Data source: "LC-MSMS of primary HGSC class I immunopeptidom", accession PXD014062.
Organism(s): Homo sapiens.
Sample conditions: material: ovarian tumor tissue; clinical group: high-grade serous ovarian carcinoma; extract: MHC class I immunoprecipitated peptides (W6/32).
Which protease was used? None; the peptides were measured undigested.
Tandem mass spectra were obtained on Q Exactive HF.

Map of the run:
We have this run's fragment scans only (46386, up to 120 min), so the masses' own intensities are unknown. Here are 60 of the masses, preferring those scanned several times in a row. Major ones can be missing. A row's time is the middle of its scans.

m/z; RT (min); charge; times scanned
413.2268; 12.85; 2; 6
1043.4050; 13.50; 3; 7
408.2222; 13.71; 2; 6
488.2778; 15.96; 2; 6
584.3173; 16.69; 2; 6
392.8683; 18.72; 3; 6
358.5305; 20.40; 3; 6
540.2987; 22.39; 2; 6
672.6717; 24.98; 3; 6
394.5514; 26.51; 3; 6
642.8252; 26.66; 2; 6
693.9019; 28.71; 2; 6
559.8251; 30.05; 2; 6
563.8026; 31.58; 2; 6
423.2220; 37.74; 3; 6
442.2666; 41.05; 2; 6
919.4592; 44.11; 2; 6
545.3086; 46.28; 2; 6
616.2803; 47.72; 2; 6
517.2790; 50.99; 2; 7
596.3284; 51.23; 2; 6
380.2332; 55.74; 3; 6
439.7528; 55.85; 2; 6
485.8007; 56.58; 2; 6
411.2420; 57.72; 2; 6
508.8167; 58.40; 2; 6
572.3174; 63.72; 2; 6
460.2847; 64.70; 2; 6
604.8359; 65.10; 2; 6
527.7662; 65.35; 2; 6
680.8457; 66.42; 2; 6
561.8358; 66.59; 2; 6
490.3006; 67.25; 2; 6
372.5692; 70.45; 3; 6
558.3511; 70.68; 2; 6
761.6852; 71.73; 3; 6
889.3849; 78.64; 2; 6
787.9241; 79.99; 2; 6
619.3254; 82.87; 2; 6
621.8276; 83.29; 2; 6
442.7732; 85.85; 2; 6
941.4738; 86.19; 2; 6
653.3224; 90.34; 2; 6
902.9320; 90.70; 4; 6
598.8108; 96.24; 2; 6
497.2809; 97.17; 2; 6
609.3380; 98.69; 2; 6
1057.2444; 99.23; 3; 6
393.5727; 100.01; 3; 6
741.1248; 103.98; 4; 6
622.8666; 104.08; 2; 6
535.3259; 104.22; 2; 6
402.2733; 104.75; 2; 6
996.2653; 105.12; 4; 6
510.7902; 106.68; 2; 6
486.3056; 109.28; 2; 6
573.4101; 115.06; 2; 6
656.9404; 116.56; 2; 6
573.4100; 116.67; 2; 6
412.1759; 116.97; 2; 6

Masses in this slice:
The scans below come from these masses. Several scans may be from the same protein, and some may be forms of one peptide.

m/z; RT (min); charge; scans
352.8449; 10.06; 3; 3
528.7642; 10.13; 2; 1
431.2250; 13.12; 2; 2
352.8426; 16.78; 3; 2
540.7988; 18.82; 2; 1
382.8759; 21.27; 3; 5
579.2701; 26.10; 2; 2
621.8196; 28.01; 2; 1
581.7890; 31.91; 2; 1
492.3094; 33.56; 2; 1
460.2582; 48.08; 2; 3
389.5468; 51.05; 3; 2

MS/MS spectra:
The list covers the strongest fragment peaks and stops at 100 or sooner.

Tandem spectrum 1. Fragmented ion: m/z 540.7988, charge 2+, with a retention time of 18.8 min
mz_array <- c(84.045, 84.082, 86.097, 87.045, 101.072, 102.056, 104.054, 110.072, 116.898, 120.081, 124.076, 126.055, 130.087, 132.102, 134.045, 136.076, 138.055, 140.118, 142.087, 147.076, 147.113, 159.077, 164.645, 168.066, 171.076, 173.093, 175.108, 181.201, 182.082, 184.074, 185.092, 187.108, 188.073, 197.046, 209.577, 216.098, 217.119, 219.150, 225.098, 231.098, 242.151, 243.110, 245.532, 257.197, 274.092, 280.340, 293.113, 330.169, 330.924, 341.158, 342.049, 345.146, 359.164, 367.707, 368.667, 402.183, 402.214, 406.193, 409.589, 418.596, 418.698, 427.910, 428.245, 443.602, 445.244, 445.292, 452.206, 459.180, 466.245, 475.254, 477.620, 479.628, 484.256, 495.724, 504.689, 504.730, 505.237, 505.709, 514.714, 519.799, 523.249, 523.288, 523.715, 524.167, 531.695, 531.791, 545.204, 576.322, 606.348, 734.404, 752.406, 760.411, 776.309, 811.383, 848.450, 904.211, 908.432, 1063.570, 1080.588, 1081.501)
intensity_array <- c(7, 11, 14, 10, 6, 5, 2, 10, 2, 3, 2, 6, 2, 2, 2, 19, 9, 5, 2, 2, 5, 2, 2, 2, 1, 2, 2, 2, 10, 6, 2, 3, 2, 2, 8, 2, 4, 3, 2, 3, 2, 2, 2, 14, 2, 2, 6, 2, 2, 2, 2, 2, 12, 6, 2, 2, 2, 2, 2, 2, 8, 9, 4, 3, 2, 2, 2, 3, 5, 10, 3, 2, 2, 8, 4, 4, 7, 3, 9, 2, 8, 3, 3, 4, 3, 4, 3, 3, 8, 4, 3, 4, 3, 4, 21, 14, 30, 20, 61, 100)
Peak identities: immonium Q-NH3 at 84.045, immonium L/I at 86.097, immonium Q at 101.072, immonium H at 110.072, y1 at 132.102, b2 at 242.151, y3-NH3 at 330.169, b6^2+ at 367.707, b8-H2O^2+ at 466.245, y4 at 475.254, y8^2+ at 484.256, p-H2O^2+ at 531.791, b5 at 606.348, b6 at 734.404, b7 at 848.450, p at 1080.588
Peptide: IQRAHQNTL [90%]

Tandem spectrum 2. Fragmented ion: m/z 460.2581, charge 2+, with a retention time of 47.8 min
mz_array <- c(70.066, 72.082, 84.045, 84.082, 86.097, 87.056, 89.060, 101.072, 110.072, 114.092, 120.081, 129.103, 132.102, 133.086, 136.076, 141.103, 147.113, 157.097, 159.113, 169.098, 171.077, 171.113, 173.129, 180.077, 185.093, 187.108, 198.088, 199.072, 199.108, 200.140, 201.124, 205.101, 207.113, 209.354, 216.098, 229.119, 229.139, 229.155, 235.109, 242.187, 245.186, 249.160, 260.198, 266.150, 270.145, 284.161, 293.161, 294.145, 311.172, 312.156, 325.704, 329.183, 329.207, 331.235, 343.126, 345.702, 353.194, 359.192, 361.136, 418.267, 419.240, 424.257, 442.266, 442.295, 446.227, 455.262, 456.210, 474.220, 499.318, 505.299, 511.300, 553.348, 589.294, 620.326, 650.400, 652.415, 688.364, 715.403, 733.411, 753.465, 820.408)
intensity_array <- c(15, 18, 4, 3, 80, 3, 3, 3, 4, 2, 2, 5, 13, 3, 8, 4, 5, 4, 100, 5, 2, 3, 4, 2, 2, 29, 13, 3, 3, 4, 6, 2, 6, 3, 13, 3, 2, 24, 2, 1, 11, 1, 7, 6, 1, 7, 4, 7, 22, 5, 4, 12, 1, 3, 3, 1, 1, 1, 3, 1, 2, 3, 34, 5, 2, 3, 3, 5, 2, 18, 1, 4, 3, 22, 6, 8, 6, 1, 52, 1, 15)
Peak identities: immonium V at 72.082, immonium K-NH3 at 84.082, immonium L/I at 86.097, y1-H2O at 129.103, y1 at 147.113, a2 at 159.113, b2-H2O at 169.098, b2 at 187.108, y4-NH3^2+ at 201.124, internal LD at 229.119, y2-H2O at 242.187, y2 at 260.198, y3 at 331.235, internal SSAL at 359.192, internal DSSA at 361.136, y4 at 418.267, y5 at 505.299, y6 at 620.326, y7-H2O at 715.403, y7 at 733.411
Peptide: SVLDSSALK [99%]

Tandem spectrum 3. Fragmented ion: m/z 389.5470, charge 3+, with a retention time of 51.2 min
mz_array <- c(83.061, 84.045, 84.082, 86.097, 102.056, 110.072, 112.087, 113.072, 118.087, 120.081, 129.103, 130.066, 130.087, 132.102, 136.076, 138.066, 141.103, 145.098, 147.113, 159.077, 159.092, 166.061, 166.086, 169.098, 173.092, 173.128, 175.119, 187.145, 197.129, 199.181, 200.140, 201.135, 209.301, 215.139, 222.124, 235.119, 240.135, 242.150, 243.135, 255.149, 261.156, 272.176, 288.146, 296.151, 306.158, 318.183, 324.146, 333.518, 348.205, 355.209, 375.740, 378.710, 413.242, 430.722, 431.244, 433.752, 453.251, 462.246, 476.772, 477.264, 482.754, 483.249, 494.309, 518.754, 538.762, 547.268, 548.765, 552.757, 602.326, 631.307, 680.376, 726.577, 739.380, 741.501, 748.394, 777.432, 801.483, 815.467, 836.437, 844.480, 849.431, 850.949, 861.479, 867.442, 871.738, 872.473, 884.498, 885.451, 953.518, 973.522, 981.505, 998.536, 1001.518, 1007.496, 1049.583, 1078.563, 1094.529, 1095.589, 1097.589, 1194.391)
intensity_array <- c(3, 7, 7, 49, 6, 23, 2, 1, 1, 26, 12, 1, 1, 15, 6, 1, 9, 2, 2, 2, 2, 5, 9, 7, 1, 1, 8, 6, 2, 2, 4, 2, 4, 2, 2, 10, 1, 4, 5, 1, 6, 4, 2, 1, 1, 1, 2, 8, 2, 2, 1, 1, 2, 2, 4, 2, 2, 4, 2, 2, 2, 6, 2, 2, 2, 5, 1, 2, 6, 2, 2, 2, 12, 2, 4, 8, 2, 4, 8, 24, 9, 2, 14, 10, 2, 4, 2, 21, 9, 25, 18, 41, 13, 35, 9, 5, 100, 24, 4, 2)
Peak identities: no ion series assigned
Peptide: no reliable match

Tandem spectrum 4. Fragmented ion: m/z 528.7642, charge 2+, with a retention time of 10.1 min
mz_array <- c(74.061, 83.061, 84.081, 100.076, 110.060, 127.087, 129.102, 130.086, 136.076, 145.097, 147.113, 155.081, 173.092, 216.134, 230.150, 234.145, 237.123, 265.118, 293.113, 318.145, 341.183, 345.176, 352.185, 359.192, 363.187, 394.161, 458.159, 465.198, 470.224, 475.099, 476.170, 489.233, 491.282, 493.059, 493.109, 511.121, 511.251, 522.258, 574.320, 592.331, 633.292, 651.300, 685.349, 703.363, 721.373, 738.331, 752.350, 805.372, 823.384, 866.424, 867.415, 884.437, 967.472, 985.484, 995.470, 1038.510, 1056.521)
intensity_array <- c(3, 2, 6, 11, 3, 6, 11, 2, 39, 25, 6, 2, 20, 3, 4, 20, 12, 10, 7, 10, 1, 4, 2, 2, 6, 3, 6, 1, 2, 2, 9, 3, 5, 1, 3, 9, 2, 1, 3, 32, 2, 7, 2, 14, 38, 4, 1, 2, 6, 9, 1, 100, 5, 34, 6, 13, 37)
Peak identities: immonium T at 74.061, immonium K-NH3 at 84.081, y1-H2O at 129.102, y1-NH3 at 130.086, immonium Y at 136.076, a2 at 145.097, y1 at 147.113, b2-H2O at 155.081, b2 at 173.092, y2-H2O at 216.134, internal TK at 230.150, y2 at 234.145, internal TY-CO at 237.123, internal TY at 265.118, internal YE at 293.113, b3-H2O at 318.145, internal ETK-H2O at 341.183, y3-H2O at 345.176, y6-H2O^2+ at 352.185, internal ETK at 359.192, y3 at 363.187, internal TYE at 394.161, b4 at 465.198, y4 at 491.282, internal YETK at 522.258, y5-H2O at 574.320, y5 at 592.331, y6-H2O at 703.363, y6 at 721.373, b7-H2O at 805.372, b7 at 823.384, y7-H2O at 866.424, y7-NH3 at 867.415, y7 at 884.437, y8-H2O at 967.472, y8 at 985.484, p at 1056.521
Peptide: ATYETKESK [99%]

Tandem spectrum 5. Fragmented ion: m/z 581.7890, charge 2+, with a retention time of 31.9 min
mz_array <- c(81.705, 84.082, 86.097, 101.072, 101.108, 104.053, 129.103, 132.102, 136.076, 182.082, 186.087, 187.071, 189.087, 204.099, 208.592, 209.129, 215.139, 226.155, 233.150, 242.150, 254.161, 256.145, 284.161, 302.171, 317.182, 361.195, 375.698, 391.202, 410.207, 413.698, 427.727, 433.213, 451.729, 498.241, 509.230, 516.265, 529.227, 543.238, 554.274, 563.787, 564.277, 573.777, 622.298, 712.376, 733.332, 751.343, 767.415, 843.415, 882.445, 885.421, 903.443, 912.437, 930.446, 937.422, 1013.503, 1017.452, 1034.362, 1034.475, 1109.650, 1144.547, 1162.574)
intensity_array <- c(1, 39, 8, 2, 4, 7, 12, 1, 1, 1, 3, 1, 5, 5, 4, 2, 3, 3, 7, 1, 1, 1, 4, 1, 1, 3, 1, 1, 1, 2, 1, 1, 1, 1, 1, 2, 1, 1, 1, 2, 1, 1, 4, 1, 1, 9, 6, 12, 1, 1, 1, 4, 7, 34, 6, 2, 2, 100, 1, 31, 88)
Peak identities: immonium K-NH3 at 84.082, a1 at 101.108, immonium M at 104.053, b2-NH3 at 209.129, b2 at 226.155, b6-NH3^2+ at 391.202, y8-NH3^2+ at 509.230, y5 at 622.298, y6-H2O at 733.332, y6 at 751.343, y7 at 937.422, y8-NH3 at 1017.452, y8 at 1034.475, p at 1162.574
Peptide: KPWERTNTM [99%]

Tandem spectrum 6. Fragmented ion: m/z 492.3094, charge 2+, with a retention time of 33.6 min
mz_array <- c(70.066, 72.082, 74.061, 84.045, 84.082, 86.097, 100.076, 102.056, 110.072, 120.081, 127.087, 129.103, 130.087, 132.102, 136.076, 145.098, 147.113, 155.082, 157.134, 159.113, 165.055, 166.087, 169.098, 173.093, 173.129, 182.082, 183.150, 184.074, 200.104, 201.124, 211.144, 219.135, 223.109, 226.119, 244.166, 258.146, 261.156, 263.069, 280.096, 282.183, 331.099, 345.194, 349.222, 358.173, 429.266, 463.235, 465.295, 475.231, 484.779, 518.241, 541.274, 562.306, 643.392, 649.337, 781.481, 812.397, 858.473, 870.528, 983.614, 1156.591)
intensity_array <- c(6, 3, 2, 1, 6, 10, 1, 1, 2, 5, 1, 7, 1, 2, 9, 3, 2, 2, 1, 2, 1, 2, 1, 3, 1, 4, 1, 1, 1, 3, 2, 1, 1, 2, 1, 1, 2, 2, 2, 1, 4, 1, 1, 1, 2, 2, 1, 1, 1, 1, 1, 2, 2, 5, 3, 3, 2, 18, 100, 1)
Peak identities: immonium V at 72.082, immonium Q-NH3 at 84.045, immonium L/I at 86.097, y1 at 132.102, a2 at 157.134, y6 at 643.392, b7 at 781.481, y8 at 870.528, p at 983.614
Peptide: LARVQGRAL [90%]

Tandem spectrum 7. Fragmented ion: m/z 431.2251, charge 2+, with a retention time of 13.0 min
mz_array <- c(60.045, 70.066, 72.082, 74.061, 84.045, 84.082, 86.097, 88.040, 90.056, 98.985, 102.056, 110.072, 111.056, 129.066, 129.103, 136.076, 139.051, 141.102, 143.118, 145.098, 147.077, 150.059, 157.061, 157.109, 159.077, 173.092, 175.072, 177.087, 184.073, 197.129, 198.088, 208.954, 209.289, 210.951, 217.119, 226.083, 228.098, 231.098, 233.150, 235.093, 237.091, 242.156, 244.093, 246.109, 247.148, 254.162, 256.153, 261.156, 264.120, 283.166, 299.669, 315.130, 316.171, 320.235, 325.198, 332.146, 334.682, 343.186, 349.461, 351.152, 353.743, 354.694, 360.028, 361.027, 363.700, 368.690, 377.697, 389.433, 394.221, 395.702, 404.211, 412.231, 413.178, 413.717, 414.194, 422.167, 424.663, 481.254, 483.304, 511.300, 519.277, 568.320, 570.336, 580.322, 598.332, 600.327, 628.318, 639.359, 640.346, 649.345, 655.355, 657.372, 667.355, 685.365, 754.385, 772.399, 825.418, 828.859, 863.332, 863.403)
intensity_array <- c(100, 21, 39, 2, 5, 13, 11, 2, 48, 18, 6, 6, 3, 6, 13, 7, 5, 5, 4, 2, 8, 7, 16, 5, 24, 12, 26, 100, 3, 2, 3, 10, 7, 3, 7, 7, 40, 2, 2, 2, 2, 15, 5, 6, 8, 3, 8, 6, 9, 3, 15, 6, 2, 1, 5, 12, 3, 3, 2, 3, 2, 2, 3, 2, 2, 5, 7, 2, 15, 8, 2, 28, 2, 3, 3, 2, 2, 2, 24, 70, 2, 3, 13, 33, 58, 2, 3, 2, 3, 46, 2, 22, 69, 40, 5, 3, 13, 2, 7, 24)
Peak identities: immonium S at 60.045, immonium P at 70.066, immonium V at 72.082, y1 at 90.056, internal SS-CO at 147.077, internal SS-H2O at 157.061, y2-H2O at 159.077, internal SS at 175.072, y2 at 177.087, y3-H2O at 246.109, b5-H2O^2+ at 247.148, b2 at 254.162, b5^2+ at 256.153, y3 at 264.120, b6^2+ at 299.669, b3 at 325.198, b7^2+ at 343.186, y4 at 351.152, b8-H2O^2+ at 377.697, b4-H2O at 394.221, b4 at 412.231, a5 at 483.304, b5 at 511.300, a6 at 570.336, b6-H2O at 580.322, b6 at 598.332, a7 at 657.372, b7-H2O at 667.355, b7 at 685.365, b8-H2O at 754.385, b8 at 772.399
Peptide: RPASVSSSA [99%]

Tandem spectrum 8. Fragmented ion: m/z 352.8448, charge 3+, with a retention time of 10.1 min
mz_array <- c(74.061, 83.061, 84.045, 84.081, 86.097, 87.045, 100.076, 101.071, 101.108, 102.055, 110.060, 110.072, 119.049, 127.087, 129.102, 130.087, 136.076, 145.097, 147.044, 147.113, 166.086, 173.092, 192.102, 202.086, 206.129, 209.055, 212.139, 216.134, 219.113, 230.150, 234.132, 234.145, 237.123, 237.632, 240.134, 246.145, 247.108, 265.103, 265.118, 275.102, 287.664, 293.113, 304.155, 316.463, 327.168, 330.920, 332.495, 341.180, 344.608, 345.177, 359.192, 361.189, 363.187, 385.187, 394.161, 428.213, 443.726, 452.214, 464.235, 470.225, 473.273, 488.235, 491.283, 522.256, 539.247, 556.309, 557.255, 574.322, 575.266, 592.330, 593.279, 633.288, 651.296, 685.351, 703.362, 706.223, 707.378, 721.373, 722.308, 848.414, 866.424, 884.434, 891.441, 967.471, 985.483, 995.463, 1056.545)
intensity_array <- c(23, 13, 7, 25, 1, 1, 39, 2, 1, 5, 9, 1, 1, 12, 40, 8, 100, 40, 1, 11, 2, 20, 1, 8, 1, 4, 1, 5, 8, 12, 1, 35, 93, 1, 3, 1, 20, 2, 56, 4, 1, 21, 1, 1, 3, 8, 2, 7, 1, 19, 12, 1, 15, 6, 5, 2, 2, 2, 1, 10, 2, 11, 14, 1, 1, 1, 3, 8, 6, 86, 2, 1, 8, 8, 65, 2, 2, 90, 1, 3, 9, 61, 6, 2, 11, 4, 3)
Same neutral mass as scan 4, at another charge and at about the same time. Shared peaks include that scan's y1, y2, y3, y4, y5, y6, y7 and y8.
Peak identities: y1^2+ at 74.061, immonium E-H2O at 84.045, immonium K-NH3 at 84.081, immonium K at 101.108, immonium E at 102.055, y1-H2O at 129.102, y1-NH3 at 130.087, immonium Y at 136.076, a2 at 145.097, y1 at 147.113, b2 at 173.092, internal TK-H2O at 212.139, y2-H2O at 216.134, internal TK at 230.150, y2 at 234.145, internal TY-CO at 237.123, y4-NH3^2+ at 237.632, y4^2+ at 246.145, internal TY-H2O at 247.108, internal TY at 265.118, internal YE-H2O at 275.102, y5-H2O^2+ at 287.664, internal YE at 293.113, internal ETK-H2O at 341.180, y3-H2O at 345.177, internal ETK at 359.192, y6^2+ at 361.189, y3 at 363.187, internal TYE at 394.161, y4-H2O at 473.273, internal ETKE at 488.235, y4 at 491.283, internal YETK at 522.256, y5-H2O at 574.322, y5 at 592.330, y6-H2O at 703.362, y6 at 721.373, y7-H2O at 866.424, y7 at 884.434, y8-H2O at 967.471, y8 at 985.483
Peptide: ATYETKESK [99%]

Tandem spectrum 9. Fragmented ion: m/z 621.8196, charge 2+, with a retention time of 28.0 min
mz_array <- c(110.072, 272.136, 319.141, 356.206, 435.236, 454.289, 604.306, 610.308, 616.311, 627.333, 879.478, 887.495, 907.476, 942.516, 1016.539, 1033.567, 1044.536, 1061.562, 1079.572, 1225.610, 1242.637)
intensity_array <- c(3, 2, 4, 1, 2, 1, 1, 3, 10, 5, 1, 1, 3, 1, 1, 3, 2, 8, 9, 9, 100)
Peak identities: immonium H at 110.072, y2 at 319.141, b3 at 356.206, internal PSIH at 435.236, b5-NH3 at 610.308, y5 at 616.311, b5 at 627.333, b8-NH3 at 907.476, a9 at 1033.567, b9-NH3 at 1044.536, b9 at 1061.562, p at 1242.637
Peptide: AQRRDPSIHY [90%]

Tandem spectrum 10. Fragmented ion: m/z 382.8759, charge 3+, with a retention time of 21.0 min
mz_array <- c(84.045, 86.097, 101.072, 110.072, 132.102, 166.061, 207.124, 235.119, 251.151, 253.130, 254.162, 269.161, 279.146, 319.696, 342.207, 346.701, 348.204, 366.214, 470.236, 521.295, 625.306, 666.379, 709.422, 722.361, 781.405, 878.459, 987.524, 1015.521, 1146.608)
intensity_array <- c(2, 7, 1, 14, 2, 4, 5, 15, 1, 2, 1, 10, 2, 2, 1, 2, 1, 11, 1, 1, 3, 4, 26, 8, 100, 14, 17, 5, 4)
Peak identities: immonium Q-NH3 at 84.045, immonium L/I at 86.097, immonium Q at 101.072, immonium H at 110.072, y1 at 132.102, internal PH-CO at 207.124, internal PH at 235.119, y2-H2O at 251.151, b2 at 254.162, y2 at 269.161, y3-H2O at 348.204, y3 at 366.214, b4-NH3 at 521.295, internal PRQQD at 625.306, b5 at 666.379, internal PRQQDP at 722.361, b6 at 781.405, b7 at 878.459, a8 at 987.524, b8 at 1015.521, p at 1146.608
Peptide: RPRQQDPHL [99%]

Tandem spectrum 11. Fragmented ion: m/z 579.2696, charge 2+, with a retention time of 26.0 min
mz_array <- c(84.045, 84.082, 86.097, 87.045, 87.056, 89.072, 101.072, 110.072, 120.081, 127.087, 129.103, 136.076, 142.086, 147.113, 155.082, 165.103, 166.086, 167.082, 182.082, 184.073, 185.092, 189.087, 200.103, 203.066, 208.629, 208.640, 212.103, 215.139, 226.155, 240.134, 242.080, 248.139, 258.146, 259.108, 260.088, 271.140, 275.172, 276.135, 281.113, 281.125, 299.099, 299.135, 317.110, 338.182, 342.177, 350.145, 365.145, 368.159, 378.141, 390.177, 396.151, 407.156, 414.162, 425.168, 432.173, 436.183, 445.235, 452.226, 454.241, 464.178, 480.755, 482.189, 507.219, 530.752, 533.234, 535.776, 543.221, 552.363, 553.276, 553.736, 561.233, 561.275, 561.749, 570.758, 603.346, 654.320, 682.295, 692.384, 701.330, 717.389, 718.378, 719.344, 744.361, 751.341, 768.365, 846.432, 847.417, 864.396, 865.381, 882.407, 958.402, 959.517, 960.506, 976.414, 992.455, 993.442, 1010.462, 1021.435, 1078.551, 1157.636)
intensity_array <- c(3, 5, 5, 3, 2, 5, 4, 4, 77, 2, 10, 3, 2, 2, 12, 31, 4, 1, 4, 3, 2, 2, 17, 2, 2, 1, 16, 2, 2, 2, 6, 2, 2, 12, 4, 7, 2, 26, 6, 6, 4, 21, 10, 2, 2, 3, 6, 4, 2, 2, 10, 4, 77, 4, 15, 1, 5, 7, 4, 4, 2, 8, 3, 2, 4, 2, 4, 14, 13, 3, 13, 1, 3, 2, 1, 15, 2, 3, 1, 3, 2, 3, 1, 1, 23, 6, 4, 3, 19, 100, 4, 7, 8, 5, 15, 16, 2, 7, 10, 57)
Peak identities: immonium Q-NH3 at 84.045, immonium N at 87.056, immonium Q at 101.072, immonium F at 120.081, immonium Y at 136.076, y1 at 182.082, a2 at 248.139, b2-NH3 at 259.108, b2 at 276.135, y2 at 338.182, b3 at 390.177, y3 at 452.226, y4 at 553.276, p-NH3^2+ at 570.758, y5 at 654.320, y6-NH3 at 751.341, y6 at 768.365, y7-H2O at 864.396, y7-NH3 at 865.381, y7 at 882.407, y8-H2O at 992.455, y8-NH3 at 993.442, y8 at 1010.462
Peptide: FQNNTTNRY [99%]
Another precursor seems to contribute: AQIENSAAVQK (2+, m/z 579.81): y1 at 147.113, b2 at 200.103, y2 at 275.172, y6 at 603.346, y7 at 717.389, y8 at 846.432, y9 at 959.517

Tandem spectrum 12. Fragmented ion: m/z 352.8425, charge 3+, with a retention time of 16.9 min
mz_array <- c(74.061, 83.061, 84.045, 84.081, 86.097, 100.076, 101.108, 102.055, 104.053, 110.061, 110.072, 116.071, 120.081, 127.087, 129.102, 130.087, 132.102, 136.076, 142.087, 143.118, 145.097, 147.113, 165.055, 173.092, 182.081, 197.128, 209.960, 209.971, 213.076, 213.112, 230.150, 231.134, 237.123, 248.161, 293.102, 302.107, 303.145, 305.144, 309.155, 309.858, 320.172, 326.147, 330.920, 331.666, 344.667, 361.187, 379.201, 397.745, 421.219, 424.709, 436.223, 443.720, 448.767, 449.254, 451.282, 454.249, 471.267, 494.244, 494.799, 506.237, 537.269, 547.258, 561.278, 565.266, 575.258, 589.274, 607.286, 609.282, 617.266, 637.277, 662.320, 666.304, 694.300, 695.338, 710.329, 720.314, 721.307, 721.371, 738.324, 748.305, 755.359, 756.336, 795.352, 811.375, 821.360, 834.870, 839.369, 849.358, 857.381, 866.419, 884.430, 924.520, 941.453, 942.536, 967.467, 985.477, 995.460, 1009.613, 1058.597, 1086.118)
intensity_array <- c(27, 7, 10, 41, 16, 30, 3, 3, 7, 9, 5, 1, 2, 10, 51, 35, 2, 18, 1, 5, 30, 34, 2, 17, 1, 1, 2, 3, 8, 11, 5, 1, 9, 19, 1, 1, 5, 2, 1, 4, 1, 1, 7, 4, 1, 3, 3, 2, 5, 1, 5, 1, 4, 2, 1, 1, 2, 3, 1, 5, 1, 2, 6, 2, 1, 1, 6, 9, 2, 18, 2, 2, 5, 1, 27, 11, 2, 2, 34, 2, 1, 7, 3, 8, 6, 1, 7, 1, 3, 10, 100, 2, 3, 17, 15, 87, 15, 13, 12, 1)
Peak identities: y1^2+ at 74.061, immonium E-H2O at 84.045, immonium K-NH3 at 84.081, immonium K at 101.108, immonium E at 102.055, immonium M at 104.053, y2-NH3^2+ at 116.071, y1-H2O at 129.102, y1-NH3 at 130.087, immonium Y at 136.076, a2 at 145.097, y1 at 147.113, b2 at 173.092, y2-H2O at 230.150, y2-NH3 at 231.134, y2 at 248.161, internal YR at 320.172, y6^2+ at 361.187, y3 at 379.201, internal TYR at 421.219, y4 at 436.223, internal YREG at 506.237, y5-H2O at 547.258, y5 at 565.266, y6 at 721.371, y7-H2O at 866.419, y7 at 884.430, y8-H2O at 967.467, y8 at 985.477
Peptide: ATYREGMTK [99%]

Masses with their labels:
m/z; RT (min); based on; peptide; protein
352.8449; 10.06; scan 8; ATYETKESK; CFL1 (or a close relative)
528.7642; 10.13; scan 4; ATYETKESK; CFL1 (or a close relative)
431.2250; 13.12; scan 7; RPASVSSSA; IRF2BP2
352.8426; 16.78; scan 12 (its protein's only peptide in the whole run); ATYREGMTK; PSMB6 (rests on one peptide)
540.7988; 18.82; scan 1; IQRAHQNTL; MGST3
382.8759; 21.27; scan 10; RPRQQDPHL; LENG1
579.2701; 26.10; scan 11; FQNNTTNRY; PRKD2
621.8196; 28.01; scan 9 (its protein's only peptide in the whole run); AQRRDPSIHY; YIPF2 (rests on one peptide)
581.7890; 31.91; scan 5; KPWERTNTM; ENAH
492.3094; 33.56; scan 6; LARVQGRAL; LENG1
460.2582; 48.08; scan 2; SVLDSSALK; KIAA1671
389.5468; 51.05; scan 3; unknown; -

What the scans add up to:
- Scans 6 and 10: 2 peptides of Leukocyte receptor cluster member 1 (LENG1, Q96BZ8). These scans cover residues 218-226 and 254-262 of its 264 residues.